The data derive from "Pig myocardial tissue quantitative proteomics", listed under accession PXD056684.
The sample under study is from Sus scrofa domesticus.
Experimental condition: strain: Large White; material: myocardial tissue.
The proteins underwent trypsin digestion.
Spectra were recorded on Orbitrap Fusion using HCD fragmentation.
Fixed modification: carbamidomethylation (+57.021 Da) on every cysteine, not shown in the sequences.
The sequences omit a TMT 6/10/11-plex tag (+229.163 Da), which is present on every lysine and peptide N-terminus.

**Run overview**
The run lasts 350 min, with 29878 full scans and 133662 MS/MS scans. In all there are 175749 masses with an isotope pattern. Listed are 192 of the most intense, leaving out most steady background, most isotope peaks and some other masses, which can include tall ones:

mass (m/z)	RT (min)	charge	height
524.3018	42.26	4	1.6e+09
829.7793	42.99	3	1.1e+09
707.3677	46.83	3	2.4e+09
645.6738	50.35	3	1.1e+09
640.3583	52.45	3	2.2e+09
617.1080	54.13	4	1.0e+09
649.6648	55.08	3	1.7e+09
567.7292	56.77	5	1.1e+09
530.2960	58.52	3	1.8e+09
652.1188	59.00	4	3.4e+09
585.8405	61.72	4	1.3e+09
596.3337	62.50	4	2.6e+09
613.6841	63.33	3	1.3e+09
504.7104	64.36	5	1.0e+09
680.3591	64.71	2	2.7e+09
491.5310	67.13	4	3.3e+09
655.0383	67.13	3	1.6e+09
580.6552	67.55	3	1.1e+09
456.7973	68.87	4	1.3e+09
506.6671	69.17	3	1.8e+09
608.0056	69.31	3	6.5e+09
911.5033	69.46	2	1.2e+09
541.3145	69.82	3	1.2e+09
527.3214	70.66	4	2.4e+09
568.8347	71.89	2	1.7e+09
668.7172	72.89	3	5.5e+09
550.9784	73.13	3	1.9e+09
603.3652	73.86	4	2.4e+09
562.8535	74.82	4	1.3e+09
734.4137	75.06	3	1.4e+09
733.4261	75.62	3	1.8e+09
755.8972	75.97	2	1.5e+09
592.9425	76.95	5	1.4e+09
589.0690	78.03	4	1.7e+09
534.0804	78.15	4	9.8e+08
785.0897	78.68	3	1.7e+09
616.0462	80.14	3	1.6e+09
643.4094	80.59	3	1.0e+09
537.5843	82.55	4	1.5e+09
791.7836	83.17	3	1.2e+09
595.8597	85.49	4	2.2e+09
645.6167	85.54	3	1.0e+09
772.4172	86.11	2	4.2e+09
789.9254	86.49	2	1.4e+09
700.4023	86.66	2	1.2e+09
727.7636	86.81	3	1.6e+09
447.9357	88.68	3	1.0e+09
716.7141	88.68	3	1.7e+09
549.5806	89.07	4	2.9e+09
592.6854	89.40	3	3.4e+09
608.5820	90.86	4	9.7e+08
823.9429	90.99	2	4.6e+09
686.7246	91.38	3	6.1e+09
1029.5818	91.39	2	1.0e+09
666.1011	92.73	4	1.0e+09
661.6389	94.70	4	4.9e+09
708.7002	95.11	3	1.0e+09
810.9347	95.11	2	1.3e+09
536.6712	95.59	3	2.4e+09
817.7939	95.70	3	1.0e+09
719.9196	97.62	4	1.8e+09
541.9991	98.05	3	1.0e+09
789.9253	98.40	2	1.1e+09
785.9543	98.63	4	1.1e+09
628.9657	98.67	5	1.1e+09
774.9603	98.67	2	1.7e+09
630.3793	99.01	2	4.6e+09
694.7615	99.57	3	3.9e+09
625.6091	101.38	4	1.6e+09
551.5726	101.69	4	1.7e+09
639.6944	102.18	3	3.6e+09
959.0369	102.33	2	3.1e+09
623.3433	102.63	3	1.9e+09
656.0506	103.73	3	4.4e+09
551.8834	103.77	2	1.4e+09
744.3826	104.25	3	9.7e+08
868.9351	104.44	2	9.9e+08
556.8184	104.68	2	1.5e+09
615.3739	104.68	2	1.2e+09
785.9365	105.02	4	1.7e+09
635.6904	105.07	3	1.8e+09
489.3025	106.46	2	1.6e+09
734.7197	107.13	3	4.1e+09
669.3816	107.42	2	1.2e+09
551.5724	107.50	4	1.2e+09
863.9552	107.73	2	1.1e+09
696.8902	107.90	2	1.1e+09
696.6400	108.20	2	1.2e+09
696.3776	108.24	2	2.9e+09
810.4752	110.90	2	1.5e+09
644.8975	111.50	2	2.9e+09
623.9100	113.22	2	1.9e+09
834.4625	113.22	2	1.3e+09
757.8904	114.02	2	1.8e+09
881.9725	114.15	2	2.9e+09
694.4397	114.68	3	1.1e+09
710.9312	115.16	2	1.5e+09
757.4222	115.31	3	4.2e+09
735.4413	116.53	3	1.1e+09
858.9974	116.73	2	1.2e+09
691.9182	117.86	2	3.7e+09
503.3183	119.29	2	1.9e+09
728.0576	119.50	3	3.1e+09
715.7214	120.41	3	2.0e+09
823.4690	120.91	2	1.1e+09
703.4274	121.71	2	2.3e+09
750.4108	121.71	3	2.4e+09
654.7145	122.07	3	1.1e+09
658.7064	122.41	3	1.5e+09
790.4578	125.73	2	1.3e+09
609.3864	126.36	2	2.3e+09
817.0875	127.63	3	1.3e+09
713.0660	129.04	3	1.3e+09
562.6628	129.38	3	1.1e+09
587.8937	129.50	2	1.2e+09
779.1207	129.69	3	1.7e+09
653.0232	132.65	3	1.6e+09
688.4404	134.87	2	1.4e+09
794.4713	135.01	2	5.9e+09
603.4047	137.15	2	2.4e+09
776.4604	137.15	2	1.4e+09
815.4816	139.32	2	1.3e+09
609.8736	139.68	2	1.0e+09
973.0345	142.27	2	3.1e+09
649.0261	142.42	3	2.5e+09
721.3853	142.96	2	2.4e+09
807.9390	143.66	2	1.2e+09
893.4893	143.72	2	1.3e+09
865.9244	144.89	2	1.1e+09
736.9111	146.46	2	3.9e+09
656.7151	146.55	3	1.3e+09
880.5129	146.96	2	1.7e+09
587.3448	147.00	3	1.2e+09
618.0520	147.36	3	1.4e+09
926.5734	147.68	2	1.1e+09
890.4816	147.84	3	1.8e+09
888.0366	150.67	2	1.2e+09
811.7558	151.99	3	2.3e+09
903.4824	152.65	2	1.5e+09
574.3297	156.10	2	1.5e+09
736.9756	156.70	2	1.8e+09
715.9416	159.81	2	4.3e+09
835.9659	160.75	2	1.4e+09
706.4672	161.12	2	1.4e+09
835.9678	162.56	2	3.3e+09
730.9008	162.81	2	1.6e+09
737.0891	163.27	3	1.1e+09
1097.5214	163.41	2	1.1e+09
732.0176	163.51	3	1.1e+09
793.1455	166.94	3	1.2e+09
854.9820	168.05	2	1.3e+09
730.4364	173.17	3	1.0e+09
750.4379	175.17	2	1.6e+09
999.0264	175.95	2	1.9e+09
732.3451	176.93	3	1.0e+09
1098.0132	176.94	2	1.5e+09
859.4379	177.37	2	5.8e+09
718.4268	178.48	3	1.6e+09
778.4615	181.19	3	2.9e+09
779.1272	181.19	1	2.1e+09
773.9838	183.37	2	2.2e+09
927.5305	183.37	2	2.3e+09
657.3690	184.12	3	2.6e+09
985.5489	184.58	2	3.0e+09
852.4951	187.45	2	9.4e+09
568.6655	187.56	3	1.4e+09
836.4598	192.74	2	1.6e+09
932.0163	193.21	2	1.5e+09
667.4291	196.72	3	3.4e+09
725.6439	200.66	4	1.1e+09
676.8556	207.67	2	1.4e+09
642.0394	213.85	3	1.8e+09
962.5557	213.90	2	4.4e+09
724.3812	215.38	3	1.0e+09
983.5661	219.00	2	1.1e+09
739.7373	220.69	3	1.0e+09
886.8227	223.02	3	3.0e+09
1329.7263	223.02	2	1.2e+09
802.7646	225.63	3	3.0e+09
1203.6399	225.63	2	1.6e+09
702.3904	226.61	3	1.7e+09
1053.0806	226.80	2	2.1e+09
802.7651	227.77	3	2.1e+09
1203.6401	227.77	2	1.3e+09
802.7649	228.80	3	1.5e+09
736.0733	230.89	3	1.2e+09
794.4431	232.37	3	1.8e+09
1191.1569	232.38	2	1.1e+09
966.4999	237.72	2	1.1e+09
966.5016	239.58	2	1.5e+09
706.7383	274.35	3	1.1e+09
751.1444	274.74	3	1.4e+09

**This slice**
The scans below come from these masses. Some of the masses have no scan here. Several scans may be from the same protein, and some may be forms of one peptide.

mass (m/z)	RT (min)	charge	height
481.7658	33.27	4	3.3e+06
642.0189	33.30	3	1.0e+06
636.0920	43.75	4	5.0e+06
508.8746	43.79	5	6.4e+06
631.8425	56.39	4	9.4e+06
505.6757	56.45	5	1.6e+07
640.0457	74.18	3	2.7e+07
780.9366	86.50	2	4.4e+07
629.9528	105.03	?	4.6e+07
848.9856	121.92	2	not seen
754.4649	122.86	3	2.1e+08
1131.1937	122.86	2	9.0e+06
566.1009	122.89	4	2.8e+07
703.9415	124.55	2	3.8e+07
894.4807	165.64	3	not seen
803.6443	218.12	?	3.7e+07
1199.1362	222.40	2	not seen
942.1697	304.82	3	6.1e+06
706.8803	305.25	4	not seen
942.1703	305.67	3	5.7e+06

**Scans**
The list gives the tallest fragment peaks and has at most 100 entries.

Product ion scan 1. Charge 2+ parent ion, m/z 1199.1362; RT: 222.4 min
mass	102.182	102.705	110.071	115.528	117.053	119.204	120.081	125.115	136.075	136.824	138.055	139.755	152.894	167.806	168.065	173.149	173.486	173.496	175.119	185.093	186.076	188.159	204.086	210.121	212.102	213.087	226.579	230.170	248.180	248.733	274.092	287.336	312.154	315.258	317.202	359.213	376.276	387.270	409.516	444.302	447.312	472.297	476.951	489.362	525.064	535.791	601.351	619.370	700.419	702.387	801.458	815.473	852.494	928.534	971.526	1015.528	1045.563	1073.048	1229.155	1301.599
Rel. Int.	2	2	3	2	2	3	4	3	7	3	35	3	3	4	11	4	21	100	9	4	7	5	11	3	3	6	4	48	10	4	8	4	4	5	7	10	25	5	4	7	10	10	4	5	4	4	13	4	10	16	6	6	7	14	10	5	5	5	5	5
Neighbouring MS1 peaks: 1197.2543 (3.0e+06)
Sequence: EITEITEIEEEYEIAK
Confidence in the match: 0.99
Protein: Titin (A0A8D1CN76)
Peak labels: [(230.170, "tag ion"), (376.276, "y1"), (702.387, "b4"), (447.312, "y2"), (359.213, "b1"), (472.297, "b2"), (444.302, "a2"), (136.075, "immonium Y"), (815.473, "b5"), (1045.563, "b7")]

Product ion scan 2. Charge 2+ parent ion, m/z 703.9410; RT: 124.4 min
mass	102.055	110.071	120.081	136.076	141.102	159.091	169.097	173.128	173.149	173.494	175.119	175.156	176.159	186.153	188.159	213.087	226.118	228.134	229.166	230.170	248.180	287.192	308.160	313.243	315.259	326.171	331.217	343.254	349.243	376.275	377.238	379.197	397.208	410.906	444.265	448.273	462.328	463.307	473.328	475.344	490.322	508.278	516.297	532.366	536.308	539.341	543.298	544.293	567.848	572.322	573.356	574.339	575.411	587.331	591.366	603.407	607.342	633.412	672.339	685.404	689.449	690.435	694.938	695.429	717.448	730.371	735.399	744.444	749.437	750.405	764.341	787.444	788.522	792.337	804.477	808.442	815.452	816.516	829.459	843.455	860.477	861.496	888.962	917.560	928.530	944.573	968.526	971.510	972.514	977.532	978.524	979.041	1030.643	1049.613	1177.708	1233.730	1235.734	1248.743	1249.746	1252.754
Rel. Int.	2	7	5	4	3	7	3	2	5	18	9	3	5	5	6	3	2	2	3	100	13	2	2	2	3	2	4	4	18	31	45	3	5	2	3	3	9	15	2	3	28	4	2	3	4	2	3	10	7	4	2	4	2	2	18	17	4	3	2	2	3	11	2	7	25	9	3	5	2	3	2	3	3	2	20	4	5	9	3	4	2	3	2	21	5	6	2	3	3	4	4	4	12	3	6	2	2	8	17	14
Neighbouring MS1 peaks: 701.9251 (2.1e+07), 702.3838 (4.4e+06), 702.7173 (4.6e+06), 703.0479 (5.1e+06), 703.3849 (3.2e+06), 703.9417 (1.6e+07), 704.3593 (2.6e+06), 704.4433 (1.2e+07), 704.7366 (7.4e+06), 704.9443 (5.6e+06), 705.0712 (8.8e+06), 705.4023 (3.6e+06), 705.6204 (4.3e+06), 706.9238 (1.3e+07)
Sequence: FILNVQSK
Confidence in the match: 0.99
Protein: Titin (A0A8D1CN76)
Peak labels: [(230.170, "tag ion"), (377.238, "b1"), (376.275, "y1"), (490.322, "b2"), (717.448, "b4"), (917.560, "y6"), (804.477, "y5"), (591.366, "y3"), (349.243, "a1"), (603.407, "b3"), (463.307, "y2"), (1030.643, "y7"), (690.435, "y4"), (816.516, "b5"), (462.328, "a2"), (695.429, "prec-17^2"), (944.573, "b6"), (120.081, "immonium F"), (574.339, "y3-17"), (788.522, "a5"), (787.444, "y5-17"), (689.449, "a4"), (228.134, "internal LN"), (575.411, "a3"), (694.938, "prec-18^2"), (573.356, "y3-18")]

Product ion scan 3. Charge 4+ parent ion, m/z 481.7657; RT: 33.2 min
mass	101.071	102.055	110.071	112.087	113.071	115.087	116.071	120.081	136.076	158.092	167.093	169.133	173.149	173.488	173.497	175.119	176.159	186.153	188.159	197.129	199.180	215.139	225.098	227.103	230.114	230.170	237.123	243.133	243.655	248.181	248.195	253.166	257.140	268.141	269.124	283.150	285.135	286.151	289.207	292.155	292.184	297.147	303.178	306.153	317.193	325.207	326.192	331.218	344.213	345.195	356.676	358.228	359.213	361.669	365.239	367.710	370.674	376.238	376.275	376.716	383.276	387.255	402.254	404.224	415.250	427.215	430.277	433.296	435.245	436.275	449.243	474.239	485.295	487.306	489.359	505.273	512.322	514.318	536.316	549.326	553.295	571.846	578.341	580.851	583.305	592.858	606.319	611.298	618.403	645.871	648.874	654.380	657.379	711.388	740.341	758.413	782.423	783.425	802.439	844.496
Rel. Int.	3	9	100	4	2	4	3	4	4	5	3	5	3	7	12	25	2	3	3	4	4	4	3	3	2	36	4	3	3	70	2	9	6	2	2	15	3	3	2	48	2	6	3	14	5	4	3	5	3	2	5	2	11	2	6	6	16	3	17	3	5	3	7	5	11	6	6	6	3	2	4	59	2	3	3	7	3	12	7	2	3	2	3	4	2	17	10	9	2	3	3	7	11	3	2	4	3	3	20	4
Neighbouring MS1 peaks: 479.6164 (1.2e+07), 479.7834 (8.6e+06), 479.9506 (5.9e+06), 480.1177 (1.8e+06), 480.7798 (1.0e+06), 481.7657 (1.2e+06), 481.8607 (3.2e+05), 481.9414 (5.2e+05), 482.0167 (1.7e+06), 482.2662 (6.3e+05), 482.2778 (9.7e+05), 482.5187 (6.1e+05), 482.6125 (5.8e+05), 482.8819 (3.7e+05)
Sequence: EDHELLRPVTTTQR
Confidence in the match: 0.99
Protein: Titin (A0A8D1CN76)
Peak labels: [(110.071, "immonium H"), (474.239, "b2"), (230.170, "tag ion"), (175.119, "y1"), (802.439, "y7"), (592.858, "y10^2"), (370.674, "b4^2"), (306.153, "b3^2"), (657.379, "y11^2"), (359.213, "b1"), (606.319, "y5"), (611.298, "b3"), (102.055, "immonium E"), (536.316, "y9^2"), (505.273, "y4"), (297.147, "b3-18^2"), (427.215, "b5^2"), (169.133, "internal PV-28"), (383.276, "internal LLR"), (158.092, "y1-17"), (404.224, "y3"), (331.218, "a1"), (215.139, "internal EL-28"), (112.087, "immonium R-17"), (197.129, "internal PV"), (243.133, "internal EL"), (286.151, "y2-17"), (553.295, "b7-17^2"), (303.178, "y2"), (512.322, "internal ELLR"), (101.071, "immonium Q"), (783.425, "y13^2"), (361.669, "b4-18^2"), (583.305, "a3"), (230.114, "internal TQ"), (740.341, "b4")]

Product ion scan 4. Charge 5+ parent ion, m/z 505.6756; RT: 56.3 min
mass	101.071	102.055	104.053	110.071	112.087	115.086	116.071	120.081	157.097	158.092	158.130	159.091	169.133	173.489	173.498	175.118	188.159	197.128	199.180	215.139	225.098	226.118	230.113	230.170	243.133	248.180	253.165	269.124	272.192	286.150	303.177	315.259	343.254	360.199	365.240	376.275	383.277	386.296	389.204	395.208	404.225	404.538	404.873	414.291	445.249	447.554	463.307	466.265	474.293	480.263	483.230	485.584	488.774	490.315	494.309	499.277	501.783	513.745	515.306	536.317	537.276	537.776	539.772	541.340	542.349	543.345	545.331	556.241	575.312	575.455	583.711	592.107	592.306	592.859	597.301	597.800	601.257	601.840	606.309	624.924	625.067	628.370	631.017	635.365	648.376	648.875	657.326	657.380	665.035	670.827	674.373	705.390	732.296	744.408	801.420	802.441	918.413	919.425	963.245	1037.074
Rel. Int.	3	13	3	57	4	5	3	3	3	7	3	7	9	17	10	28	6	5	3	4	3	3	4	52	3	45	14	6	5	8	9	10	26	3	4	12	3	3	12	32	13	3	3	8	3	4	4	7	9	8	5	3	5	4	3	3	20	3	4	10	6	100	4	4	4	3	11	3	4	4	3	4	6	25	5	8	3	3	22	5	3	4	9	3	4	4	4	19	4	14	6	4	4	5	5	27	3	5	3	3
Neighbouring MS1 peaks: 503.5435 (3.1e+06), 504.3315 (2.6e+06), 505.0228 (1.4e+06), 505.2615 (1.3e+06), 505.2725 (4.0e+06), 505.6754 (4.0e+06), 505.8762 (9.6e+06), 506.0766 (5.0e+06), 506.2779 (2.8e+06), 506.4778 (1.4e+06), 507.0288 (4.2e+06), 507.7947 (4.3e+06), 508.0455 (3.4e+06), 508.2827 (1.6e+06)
Relative to scan 3, this peptide measures about 600.31 Da heavier. The peaks in common include scan 3's y1, y2, y3, y7, y9^2, y10^2 and y11^2. Shifted by that mass, divided by the ion's charge: scan 3's b4^2 to 670.827 (b9^2 here).
Sequence: IMAEREDHELLRPVTTTQR
Confidence in the match: 0.99
Protein: Titin (A0A8D1CN76)
Peak labels: [(537.776, "b7^2"), (110.071, "immonium H"), (230.170, "tag ion"), (175.118, "y1"), (802.441, "y7"), (343.254, "b1"), (592.859, "y10^2"), (657.380, "y11^2"), (670.827, "b9^2"), (102.055, "immonium E"), (404.225, "y3"), (545.331, "b3"), (536.317, "y9^2"), (315.259, "a1"), (303.177, "y2"), (169.133, "internal PV-28"), (474.293, "b2"), (480.263, "b6^2"), (286.150, "y2-17"), (158.092, "y1-17"), (674.373, "b4"), (197.128, "internal PV"), (597.301, "b8-18^2"), (112.087, "immonium R-17"), (648.875, "y11-18^2 13C"), (230.113, "internal TQ"), (215.139, "internal EL-28"), (648.376, "y11-18^2"), (447.554, "b9^3"), (705.390, "y6"), (404.873, "b8^3 13C"), (243.133, "internal EL"), (404.538, "b8^3"), (104.053, "immonium M"), (383.277, "internal LLR"), (101.071, "immonium Q")]

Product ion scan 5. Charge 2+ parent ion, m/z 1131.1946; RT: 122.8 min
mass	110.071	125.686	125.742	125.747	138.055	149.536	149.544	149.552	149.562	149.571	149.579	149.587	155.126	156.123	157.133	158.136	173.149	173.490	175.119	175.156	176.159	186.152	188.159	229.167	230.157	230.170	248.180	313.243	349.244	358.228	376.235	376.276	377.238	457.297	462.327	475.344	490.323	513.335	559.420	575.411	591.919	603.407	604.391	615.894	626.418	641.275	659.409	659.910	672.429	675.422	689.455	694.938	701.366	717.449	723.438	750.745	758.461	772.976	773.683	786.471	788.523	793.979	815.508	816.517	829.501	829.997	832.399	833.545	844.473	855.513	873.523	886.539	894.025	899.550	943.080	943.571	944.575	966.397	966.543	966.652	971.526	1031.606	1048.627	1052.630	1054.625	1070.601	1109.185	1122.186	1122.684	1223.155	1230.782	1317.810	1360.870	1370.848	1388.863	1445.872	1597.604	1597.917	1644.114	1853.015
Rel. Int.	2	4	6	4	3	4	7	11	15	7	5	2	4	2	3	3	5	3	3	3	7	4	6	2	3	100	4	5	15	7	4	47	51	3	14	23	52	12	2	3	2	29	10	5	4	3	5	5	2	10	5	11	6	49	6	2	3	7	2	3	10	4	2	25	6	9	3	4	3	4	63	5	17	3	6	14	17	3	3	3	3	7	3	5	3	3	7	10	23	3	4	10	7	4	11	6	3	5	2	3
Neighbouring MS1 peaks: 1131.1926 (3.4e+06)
Against scan 2, this peptide measures about 854.51 Da heavier. The peaks in common include scan 2's b1, b2, b3, b4, b5, b6 and y1. Shifted by that mass: scan 2's y2 to 1317.810 (y8 here), y3 to 1445.872 (y9 here).
Sequence: FILNVQSKPTAEVK
Confidence in the match: 0.99
Protein: Titin (A0A8D1CN76)
Peak labels: [(230.170, "tag ion"), (873.523, "y6"), (490.323, "b2"), (377.238, "b1"), (717.449, "b4"), (376.276, "y1"), (603.407, "b3"), (816.517, "b5"), (475.344, "y2"), (1122.684, "prec-17^2"), (944.575, "b6"), (894.025, "b12^2"), (349.244, "a1"), (462.327, "a2"), (943.571, "b13^2"), (1388.863, "b8"), (694.938, "b8^2"), (675.422, "y4"), (1122.186, "prec-18^2"), (788.523, "a5"), (604.391, "y3"), (1317.810, "y8"), (829.997, "y11^2"), (1360.870, "a8"), (1031.606, "b7"), (772.976, "y10^2"), (1445.872, "y9"), (829.501, "b11^2"), (723.438, "y9^2"), (943.080, "y13^2"), (615.894, "y7^2"), (659.910, "y8^2 13C"), (659.409, "y8^2"), (689.455, "a4"), (886.539, "y12^2"), (1230.782, "y7"), (793.979, "b10^2"), (1370.848, "b8-18"), (855.513, "y6-18"), (575.411, "a3"), (758.461, "y5-18")]

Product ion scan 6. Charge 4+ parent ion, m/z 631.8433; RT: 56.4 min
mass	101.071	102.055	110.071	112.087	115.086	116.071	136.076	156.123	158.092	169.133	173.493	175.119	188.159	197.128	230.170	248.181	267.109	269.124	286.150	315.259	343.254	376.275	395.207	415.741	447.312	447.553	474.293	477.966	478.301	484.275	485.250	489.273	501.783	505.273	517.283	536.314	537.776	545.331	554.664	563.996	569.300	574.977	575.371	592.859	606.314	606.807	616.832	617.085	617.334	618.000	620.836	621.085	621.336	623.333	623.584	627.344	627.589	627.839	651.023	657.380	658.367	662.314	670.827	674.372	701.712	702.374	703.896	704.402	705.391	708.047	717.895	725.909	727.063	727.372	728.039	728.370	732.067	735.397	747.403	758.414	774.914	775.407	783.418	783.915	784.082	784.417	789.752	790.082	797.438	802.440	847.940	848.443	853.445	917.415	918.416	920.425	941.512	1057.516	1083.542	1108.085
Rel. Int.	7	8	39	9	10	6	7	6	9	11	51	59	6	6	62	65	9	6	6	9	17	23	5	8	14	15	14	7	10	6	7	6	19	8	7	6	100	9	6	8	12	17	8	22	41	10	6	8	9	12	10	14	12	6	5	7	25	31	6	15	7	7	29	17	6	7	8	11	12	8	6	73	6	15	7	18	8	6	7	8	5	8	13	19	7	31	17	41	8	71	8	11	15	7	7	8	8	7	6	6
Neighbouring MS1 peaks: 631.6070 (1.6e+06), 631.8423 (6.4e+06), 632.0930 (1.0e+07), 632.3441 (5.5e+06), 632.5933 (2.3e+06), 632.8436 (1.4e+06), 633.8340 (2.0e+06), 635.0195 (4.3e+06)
The same neutral mass as scan 4, in a different charge state and at about the same time. Recurring here: that scan's b9^2, b9^3, y1, y6, y7, y9^2, y10^2 and y11^2.
Sequence: IMAEREDHELLRPVTTTQR
Confidence in the match: 0.99
Protein: Titin (A0A8D1CN76)
Peak labels: [(537.776, "b7^2"), (725.909, "y12^2"), (802.440, "y7"), (230.170, "tag ion"), (175.119, "y1"), (606.314, "y5"), (110.071, "immonium H"), (627.839, "prec-17^4 13C"), (784.417, "b11^2 13C"), (670.827, "b9^2"), (627.589, "prec-17^4"), (592.859, "y10^2"), (783.915, "b11^2"), (343.254, "b1"), (674.372, "b4"), (574.977, "b12^3"), (447.553, "b9^3"), (657.380, "y11^2"), (727.372, "b10^2"), (853.445, "b12-17^2"), (474.293, "b2"), (783.418, "y13^2"), (705.391, "y6"), (848.443, "y14^2 13C"), (169.133, "internal PV-28"), (545.331, "b3"), (315.259, "a1"), (267.109, "internal HE"), (158.092, "y1-17"), (112.087, "immonium R-17"), (505.273, "y4"), (941.512, "b6-18"), (415.741, "b5^2"), (847.940, "y14^2"), (102.055, "immonium E"), (784.082, "b18^3"), (485.250, "b10^3"), (627.344, "prec-18^4"), (728.039, "y18^3"), (1057.516, "b7-17"), (662.314, "b9-17^2"), (101.071, "immonium Q"), (536.314, "y9^2"), (484.275, "y12^3"), (286.150, "y2-17"), (197.128, "internal PV")]

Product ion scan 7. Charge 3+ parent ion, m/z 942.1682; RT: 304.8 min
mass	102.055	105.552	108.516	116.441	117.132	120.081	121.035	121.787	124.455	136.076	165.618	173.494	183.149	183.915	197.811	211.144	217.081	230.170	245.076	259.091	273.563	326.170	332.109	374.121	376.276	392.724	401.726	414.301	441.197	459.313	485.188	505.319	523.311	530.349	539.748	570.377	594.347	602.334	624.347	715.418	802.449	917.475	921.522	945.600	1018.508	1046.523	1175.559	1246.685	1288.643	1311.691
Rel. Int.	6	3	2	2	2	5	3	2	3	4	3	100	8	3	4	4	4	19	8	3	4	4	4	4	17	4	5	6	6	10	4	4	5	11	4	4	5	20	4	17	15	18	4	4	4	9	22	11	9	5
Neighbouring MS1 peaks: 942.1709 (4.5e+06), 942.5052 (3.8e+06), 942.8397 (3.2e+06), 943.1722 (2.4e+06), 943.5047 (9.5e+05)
Sequence: SLGDISDEELLLPIDDYLAM(+15.99)K
Confidence in the match: 0.99
Protein: Titin (A0A8D1CN76)
Peak labels: [(1175.559, "b9"), (602.334, "b4"), (230.170, "tag ion"), (917.475, "b7"), (715.418, "b5"), (376.276, "y1"), (802.449, "b6"), (1246.685, "y9-64"), (530.349, "y3-64"), (459.313, "a3"), (1288.643, "b10"), (1046.523, "b8"), (102.055, "immonium E"), (441.197, "internal PIDD"), (594.347, "y3"), (523.311, "y2"), (136.076, "immonium Y"), (921.522, "y6-64"), (326.170, "internal PID"), (332.109, "internal SDE"), (374.121, "internal DEE")]

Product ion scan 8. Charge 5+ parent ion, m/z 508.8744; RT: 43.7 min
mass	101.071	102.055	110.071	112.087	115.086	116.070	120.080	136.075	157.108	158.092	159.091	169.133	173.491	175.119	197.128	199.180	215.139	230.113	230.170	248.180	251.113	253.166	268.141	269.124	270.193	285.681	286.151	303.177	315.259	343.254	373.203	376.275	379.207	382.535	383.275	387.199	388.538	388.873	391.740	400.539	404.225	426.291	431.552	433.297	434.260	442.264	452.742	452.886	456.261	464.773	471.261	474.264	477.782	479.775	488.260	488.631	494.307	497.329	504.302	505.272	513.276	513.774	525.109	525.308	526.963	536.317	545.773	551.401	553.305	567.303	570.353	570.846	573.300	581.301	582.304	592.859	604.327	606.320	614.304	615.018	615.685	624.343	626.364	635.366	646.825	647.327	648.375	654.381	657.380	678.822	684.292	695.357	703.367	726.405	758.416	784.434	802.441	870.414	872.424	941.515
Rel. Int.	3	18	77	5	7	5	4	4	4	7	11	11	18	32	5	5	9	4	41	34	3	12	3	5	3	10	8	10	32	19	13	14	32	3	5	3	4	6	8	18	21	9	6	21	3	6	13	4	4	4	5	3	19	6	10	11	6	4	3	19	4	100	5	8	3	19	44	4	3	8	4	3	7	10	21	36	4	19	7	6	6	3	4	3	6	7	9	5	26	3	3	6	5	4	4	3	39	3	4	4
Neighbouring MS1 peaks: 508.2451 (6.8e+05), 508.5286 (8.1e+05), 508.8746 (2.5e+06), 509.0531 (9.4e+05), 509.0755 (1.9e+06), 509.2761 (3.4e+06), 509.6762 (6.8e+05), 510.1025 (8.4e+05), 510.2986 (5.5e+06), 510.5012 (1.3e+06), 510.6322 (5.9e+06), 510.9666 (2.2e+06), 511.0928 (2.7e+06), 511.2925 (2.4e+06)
Against scan 6, this peptide measures about 15.99 Da heavier. Shared peaks include that scan's b1, y1, y4, y5, y7, y9^2, y10^2 and y11^2. Moved by the same mass, divided by the ion's charge: that scan's b7^2 to 545.773, b9^2 to 678.822, b9^3 to 452.886.
Sequence: IM(+15.99)AEREDHELLRPVTTTQR
Confidence in the match: 0.99
Protein: Titin (A0A8D1CN76)
Peak labels: [(110.071, "immonium H"), (545.773, "b7^2"), (230.170, "tag ion"), (802.441, "y7"), (592.859, "y10^2"), (175.119, "y1"), (315.259, "a1"), (657.380, "y11^2"), (404.225, "y3"), (606.320, "y5"), (505.272, "y4"), (343.254, "b1"), (536.317, "y9^2"), (102.055, "immonium E"), (303.177, "y2"), (488.260, "b6^2"), (426.291, "b2-64"), (648.375, "y11-18^2"), (286.151, "y2-17"), (158.092, "y1-17"), (614.304, "b8^2"), (479.775, "y8^2"), (112.087, "immonium R-17"), (471.261, "y8-17^2"), (383.275, "internal LLR"), (941.515, "y8-17"), (452.886, "b9^3"), (497.329, "b3-64"), (157.108, "y1-18"), (387.199, "y3-17"), (678.822, "b9^2"), (784.434, "y7-18"), (101.071, "immonium Q")]

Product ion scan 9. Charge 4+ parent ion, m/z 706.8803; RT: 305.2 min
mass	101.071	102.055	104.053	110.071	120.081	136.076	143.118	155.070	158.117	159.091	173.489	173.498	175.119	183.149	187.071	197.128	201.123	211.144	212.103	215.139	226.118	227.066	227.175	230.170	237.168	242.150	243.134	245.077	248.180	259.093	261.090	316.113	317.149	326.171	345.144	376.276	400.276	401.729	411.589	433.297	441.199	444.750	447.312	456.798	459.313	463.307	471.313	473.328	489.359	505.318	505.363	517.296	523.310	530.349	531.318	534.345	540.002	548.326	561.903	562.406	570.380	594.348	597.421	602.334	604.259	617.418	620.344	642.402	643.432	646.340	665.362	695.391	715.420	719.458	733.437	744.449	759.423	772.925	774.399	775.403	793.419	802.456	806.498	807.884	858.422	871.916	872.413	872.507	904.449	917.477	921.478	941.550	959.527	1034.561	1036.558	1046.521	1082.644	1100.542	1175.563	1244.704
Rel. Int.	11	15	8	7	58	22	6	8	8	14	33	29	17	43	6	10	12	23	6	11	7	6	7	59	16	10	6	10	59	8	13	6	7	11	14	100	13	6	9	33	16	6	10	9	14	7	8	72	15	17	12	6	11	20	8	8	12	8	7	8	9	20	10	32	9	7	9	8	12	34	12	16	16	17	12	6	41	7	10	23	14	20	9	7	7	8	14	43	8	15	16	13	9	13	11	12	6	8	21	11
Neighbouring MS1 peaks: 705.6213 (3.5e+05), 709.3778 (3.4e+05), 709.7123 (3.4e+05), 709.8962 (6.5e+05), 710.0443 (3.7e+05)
The same neutral mass as scan 7, in a different charge state and at about the same time. The peaks in common include scan 7's b5, b6, b7, b8, b9, y1, y2 and y3.
Sequence: SLGDISDEELLLPIDDYLAM(+15.99)K
Confidence in the match: 0.99
Protein: Titin (A0A8D1CN76)
Peak labels: [(376.276, "y1"), (230.170, "tag ion"), (602.334, "b4"), (136.076, "immonium Y"), (1175.563, "b9"), (802.456, "b6"), (594.348, "y3"), (530.349, "y3-64"), (715.420, "b5"), (917.477, "b7"), (102.055, "immonium E"), (459.313, "a3"), (643.432, "y4-64"), (1046.521, "b8"), (523.310, "y2"), (806.498, "y5-64"), (1100.542, "y7"), (104.053, "immonium M")]

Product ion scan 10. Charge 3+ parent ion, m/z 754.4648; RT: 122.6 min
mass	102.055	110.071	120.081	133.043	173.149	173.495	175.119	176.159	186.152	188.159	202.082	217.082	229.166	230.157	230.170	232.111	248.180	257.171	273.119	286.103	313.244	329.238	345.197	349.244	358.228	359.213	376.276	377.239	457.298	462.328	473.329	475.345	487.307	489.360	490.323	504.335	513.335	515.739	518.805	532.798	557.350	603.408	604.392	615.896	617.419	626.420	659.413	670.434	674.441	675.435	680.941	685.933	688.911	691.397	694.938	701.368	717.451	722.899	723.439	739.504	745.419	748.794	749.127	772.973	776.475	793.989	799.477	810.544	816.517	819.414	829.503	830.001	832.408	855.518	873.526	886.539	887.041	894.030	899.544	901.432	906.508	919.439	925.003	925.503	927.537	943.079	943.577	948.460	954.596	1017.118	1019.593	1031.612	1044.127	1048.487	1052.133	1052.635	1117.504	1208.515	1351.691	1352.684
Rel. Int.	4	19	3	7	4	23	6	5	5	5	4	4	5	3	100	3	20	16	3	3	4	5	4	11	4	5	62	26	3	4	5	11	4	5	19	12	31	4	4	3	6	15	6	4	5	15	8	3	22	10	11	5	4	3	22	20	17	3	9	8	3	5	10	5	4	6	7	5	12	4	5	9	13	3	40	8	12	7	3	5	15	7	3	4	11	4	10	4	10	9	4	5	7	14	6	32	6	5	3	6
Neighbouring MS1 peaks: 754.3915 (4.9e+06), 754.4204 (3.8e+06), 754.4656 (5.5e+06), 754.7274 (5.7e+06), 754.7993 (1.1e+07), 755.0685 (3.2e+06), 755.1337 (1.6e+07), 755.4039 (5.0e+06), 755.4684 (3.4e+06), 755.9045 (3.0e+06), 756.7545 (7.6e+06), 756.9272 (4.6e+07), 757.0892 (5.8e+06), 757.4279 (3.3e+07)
The same neutral mass as scan 5, in a different charge state and at about the same time. The peaks in common include that scan's y6, y7^2, y8^2, y9^2, y10^2, y11^2, y12^2 and y13^2.
Sequence: FILNVQSKPTAEVK
Confidence in the match: 0.99
Protein: Titin (A0A8D1CN76)
Peak labels: [(230.170, "tag ion"), (376.276, "y1"), (873.526, "y6"), (377.239, "b1"), (694.938, "b8^2"), (490.323, "b2"), (717.451, "b4"), (603.408, "b3"), (816.517, "b5"), (887.041, "y12^2 13C"), (349.244, "a1"), (475.345, "y2"), (749.127, "prec-17^3 13C"), (943.577, "y13^2 13C"), (830.001, "y11^2"), (723.439, "y9^2"), (659.413, "y8^2"), (886.539, "y12^2"), (894.030, "b12^2"), (604.392, "y3"), (793.989, "b10^2"), (685.933, "b8-18^2"), (829.503, "b11^2"), (1031.612, "b7"), (772.973, "y10^2"), (748.794, "prec-17^3"), (943.079, "y13^2"), (776.475, "y5"), (462.328, "a2"), (615.896, "y7^2"), (102.055, "immonium E"), (120.081, "immonium F"), (855.518, "y6-18")]

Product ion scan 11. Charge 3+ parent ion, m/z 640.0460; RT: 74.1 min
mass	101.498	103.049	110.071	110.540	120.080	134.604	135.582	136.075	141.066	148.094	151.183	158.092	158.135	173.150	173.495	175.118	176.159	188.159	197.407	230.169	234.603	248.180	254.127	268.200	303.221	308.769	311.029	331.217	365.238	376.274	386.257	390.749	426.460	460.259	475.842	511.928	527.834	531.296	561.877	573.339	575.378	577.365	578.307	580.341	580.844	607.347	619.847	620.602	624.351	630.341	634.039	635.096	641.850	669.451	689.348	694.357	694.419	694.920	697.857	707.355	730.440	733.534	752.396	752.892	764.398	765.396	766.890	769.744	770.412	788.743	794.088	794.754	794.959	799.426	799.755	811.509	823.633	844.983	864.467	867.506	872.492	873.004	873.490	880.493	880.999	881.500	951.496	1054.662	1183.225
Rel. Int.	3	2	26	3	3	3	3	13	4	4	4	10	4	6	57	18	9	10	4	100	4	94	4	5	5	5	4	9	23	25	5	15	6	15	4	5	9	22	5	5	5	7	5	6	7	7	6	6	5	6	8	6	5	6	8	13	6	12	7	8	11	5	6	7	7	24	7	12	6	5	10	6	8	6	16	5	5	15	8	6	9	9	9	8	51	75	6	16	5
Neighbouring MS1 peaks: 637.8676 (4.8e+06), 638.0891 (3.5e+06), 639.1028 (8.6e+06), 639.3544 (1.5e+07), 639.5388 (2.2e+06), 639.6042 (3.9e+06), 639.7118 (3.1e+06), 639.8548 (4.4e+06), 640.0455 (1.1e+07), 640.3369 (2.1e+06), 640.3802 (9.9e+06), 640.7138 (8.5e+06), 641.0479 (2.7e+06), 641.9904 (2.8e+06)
Sequence: TEAYAVSSFKK
Confidence in the match: 0.99
Protein: Titin (A0A8D1CN76)
Peak labels: [(230.169, "tag ion"), (376.274, "y1"), (765.396, "b5"), (531.296, "b3"), (1054.662, "y5"), (460.259, "b2"), (694.357, "b4"), (136.075, "immonium Y"), (331.217, "b1"), (527.834, "y5^2"), (864.467, "b6"), (634.039, "prec-18^3"), (577.365, "y6^2"), (694.419, "y8^2"), (951.496, "b7"), (733.534, "y2"), (303.221, "a1"), (120.080, "immonium F")]

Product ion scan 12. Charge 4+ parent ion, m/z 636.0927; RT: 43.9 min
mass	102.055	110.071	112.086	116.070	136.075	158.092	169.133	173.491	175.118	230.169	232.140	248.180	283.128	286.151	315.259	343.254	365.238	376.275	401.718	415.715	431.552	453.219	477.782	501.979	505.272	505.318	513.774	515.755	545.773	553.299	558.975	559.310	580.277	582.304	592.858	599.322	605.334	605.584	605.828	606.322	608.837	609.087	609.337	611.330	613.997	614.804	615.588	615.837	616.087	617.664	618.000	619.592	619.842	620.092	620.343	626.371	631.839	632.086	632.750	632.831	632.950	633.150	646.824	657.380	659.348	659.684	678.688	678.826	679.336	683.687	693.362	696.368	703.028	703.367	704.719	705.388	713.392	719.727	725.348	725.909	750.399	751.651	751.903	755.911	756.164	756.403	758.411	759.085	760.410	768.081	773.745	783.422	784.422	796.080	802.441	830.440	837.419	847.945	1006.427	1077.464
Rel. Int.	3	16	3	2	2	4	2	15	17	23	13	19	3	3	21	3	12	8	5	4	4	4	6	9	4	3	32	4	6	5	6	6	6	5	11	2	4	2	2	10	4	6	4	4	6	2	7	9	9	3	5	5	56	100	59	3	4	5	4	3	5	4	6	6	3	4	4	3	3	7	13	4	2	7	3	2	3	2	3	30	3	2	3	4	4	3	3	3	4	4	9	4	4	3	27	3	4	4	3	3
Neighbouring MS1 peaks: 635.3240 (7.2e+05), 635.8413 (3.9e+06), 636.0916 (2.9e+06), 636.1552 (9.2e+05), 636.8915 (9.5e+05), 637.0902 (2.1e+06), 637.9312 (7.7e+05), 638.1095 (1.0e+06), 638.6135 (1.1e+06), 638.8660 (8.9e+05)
Sequence: IM(+15.99)AEREDHELLRPVTTTQR picked at isotope +1
Confidence in the match: 0.99
Protein: Titin (A0A8D1CN76)
Peak labels: [(620.092, "prec-64^4 13C"), (620.343, "prec-64^4 13C2"), (619.842, "prec-64^4"), (725.909, "y12^2"), (802.441, "y7"), (230.169, "tag ion"), (315.259, "a1"), (175.118, "y1"), (110.071, "immonium H"), (592.858, "y10^2"), (606.322, "y5"), (545.773, "b7^2"), (657.380, "y11^2"), (618.000, "y15^3 13C"), (847.945, "y14^2"), (505.272, "y4"), (783.422, "y13^2"), (158.092, "y1-17"), (617.664, "y15^3"), (102.055, "immonium E"), (678.826, "b9^2"), (626.371, "b4-64"), (112.086, "immonium R-17"), (343.254, "b1"), (286.151, "y2-17"), (705.388, "y6")]

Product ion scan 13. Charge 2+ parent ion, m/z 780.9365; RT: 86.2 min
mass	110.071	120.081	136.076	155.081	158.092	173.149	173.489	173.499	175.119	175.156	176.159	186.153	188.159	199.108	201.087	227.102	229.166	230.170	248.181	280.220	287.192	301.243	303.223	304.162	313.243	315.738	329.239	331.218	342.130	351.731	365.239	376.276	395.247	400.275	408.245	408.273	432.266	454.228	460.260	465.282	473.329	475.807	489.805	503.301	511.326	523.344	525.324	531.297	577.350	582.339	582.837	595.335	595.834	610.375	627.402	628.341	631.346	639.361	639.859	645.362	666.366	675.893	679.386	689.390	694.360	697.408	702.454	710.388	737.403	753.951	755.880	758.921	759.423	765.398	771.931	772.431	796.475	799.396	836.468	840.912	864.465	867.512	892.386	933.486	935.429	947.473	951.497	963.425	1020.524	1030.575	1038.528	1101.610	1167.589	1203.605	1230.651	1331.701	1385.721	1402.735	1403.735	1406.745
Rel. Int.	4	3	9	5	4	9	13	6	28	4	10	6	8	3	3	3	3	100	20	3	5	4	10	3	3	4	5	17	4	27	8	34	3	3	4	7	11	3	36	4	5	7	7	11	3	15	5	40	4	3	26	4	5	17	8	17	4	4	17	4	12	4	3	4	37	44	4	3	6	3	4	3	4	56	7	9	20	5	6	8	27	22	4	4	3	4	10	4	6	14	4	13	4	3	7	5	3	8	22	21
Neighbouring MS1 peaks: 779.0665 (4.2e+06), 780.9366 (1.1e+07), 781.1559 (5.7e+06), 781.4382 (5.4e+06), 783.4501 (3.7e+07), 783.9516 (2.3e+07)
Relative to scan 11, the neutral mass is about 357.26 Da lighter. Recurring here: scan 11's b1, b2, b3, b4, b5, b6, b7 and y1. Moved by the same mass: scan 11's y5 to 697.408 (y4 here).
Sequence: TEAYAVSSFK
Confidence in the match: 0.99
Protein: Titin (A0A8D1CN76)
Peak labels: [(230.170, "tag ion"), (765.398, "b5"), (697.408, "y4"), (531.297, "b3"), (694.360, "b4"), (460.260, "b2"), (376.276, "y1"), (864.465, "b6"), (867.512, "y6"), (796.475, "y5"), (331.218, "b1"), (610.375, "y3"), (523.344, "y2"), (1030.575, "y7"), (1101.610, "y8"), (666.366, "a4"), (432.266, "a2"), (503.301, "a3"), (303.223, "a1"), (951.497, "b7"), (136.076, "immonium Y"), (772.431, "prec-18^2 13C"), (771.931, "prec-18^2"), (1230.651, "y9"), (836.468, "a6"), (1020.524, "b8-18"), (737.403, "a5"), (1038.528, "b8"), (1167.589, "b9-18"), (933.486, "b7-18"), (120.081, "immonium F"), (201.087, "internal EA")]

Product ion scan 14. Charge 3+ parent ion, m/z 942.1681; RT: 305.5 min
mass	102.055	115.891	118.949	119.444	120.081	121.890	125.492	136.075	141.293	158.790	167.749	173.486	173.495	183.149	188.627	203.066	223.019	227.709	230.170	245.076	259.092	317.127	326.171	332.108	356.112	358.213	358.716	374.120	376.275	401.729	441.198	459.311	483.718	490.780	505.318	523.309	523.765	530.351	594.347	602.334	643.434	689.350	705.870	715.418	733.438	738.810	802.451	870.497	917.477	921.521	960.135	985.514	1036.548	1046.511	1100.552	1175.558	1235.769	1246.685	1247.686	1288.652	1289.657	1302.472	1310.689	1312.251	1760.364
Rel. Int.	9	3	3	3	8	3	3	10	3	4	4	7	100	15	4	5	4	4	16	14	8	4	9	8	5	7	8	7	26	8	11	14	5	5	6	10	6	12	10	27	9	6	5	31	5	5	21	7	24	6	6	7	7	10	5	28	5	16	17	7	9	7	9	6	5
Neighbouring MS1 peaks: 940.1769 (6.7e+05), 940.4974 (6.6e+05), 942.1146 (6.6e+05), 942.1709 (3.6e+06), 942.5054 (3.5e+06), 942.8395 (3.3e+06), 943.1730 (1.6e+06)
Same precursor as scan 7. The peaks in common include that scan's b6, b7, b8, b9, b10, y1, y2 and y3.
Sequence: SLGDISDEELLLPIDDYLAM(+15.99)K
Confidence in the match: 0.99
Protein: Titin (A0A8D1CN76)
Peak labels: [(715.418, "b5"), (1175.558, "b9"), (602.334, "b4"), (376.275, "y1"), (917.477, "b7"), (802.451, "b6"), (1247.686, "y9-64 13C"), (1246.685, "y9-64"), (230.170, "tag ion"), (459.311, "a3"), (530.351, "y3-64"), (441.198, "internal PIDD"), (136.075, "immonium Y"), (523.309, "y2"), (594.347, "y3"), (1046.511, "b8"), (1289.657, "b10 13C"), (1310.689, "y9"), (326.171, "internal PID"), (102.055, "immonium E"), (643.434, "y4-64"), (332.108, "internal SDE"), (374.120, "internal DEE"), (870.497, "y5"), (1036.548, "y7-64"), (1288.652, "b10"), (985.514, "y6"), (921.521, "y6-64"), (1100.552, "y7")]

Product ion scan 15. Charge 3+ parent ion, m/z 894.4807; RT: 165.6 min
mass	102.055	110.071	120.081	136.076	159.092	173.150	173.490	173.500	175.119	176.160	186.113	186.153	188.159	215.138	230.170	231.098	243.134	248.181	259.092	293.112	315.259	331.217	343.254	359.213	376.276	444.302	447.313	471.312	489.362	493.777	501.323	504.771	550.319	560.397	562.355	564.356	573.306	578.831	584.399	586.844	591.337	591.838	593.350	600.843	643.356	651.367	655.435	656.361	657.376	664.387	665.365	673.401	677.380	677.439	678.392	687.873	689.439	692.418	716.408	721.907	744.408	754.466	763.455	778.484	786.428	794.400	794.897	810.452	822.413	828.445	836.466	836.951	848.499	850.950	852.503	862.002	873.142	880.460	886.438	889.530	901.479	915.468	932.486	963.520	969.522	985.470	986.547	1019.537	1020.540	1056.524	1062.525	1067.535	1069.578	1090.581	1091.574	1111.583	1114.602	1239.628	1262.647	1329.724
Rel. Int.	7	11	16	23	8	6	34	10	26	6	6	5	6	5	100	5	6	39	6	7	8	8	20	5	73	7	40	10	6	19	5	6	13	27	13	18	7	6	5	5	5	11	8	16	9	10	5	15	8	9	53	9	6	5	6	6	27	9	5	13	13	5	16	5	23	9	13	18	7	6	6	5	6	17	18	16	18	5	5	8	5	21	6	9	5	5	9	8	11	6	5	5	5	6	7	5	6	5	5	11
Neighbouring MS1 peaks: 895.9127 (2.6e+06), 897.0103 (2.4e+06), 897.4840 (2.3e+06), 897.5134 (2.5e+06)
Against scan 1, this peptide measures about 284.16 Da heavier. The peaks in common include that scan's y1 and y2. Shifted by that mass: that scan's b4 to 986.547 (b6 here), b7 to 1329.724 (b9 here).
Sequence: QREITEITEIEEEYEIAK
Confidence in the match: 0.99
Protein: Titin (A0A8D1CN76)
Peak labels: [(230.170, "tag ion"), (376.276, "y1"), (665.365, "b9^2"), (447.313, "y2"), (689.439, "y4"), (560.397, "y3"), (136.076, "immonium Y"), (786.428, "b11^2"), (915.468, "b13^2"), (493.777, "b6^2"), (852.503, "y5"), (850.950, "b12^2"), (600.843, "b8^2"), (656.361, "b9-18^2"), (550.319, "b7^2"), (721.907, "b10^2"), (591.838, "b8-18^2"), (1329.724, "b9"), (986.547, "b6"), (102.055, "immonium E"), (969.522, "b6-17"), (1239.628, "y8")]

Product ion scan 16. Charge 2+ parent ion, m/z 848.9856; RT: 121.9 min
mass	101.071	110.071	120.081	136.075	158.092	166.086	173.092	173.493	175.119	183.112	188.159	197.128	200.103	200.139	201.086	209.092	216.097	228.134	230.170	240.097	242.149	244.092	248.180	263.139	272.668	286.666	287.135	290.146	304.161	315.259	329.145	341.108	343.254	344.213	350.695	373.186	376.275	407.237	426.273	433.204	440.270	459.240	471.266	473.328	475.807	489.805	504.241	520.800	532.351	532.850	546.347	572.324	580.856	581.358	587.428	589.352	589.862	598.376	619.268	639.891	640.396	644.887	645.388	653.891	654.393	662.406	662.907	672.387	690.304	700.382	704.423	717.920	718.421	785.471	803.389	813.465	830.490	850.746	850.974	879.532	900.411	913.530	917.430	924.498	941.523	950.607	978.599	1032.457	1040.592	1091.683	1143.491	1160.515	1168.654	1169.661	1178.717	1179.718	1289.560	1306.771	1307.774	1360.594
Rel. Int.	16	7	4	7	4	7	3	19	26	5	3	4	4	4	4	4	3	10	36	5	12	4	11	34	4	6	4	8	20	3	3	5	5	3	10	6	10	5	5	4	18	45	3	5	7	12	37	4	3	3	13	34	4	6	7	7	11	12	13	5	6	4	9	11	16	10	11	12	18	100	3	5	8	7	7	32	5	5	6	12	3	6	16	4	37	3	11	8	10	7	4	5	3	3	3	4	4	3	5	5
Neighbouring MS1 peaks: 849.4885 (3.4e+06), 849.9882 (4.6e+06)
Sequence: KYEVLSQQPF
Confidence in the match: 0.99
Protein: Titin (A0A8D1CN76)
Peak labels: [(230.170, "tag ion"), (263.139, "y2"), (101.071, "immonium Q"), (654.393, "b7^2 13C"), (546.347, "b5^2"), (879.532, "b3"), (978.599, "b4"), (589.862, "b6^2"), (653.891, "b7^2"), (718.421, "b8^2 13C"), (166.086, "y1"), (136.075, "immonium Y"), (587.428, "b1"), (1091.683, "b5"), (373.186, "y3-18"), (717.920, "b8^2"), (644.887, "b7-18^2"), (1179.718, "b6 13C"), (120.081, "immonium F"), (580.856, "b6-18^2"), (1178.717, "b6"), (950.607, "a4"), (1306.771, "b7")]

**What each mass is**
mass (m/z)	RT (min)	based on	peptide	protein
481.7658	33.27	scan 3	EDHELLRPVTTTQR	Titin (A0A8D1CN76)
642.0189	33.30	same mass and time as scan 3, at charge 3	EDHELLRPVTTTQR	Titin (A0A8D1CN76)
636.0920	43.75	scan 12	IM(+15.99)AEREDHELLRPVTTTQR picked at isotope +1	Titin (A0A8D1CN76)
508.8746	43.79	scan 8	IM(+15.99)AEREDHELLRPVTTTQR	Titin (A0A8D1CN76)
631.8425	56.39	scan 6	IMAEREDHELLRPVTTTQR	Titin (A0A8D1CN76)
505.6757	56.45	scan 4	IMAEREDHELLRPVTTTQR	Titin (A0A8D1CN76)
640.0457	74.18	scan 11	TEAYAVSSFKK	Titin (A0A8D1CN76)
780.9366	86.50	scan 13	TEAYAVSSFK	Titin (A0A8D1CN76)
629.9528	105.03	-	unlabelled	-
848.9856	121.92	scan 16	KYEVLSQQPF	Titin (A0A8D1CN76)
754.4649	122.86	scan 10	FILNVQSKPTAEVK	Titin (A0A8D1CN76)
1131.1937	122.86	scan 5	FILNVQSKPTAEVK	Titin (A0A8D1CN76)
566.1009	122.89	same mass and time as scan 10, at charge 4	FILNVQSKPTAEVK	Titin (A0A8D1CN76)
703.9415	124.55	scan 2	FILNVQSK	Titin (A0A8D1CN76)
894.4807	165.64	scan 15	QREITEITEIEEEYEIAK	Titin (A0A8D1CN76)
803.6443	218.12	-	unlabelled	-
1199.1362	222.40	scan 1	EITEITEIEEEYEIAK	Titin (A0A8D1CN76)
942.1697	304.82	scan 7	SLGDISDEELLLPIDDYLAM(+15.99)K	Titin (A0A8D1CN76)
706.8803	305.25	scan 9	SLGDISDEELLLPIDDYLAM(+15.99)K	Titin (A0A8D1CN76)
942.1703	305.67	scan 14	SLGDISDEELLLPIDDYLAM(+15.99)K	Titin (A0A8D1CN76)

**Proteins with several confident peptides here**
- Scans 1, 2, 3, 4, 5, 6, 7, 8, 9, 10, 11, 12, 13, 14, 15 and 16: 10 peptides of Titin (A0A8D1CN76). These scans cover residues 25683-25703, 25793-25811, 25835-25852, 25956-25965, 25990-26003 and 26088-26098 of its 27023 residues.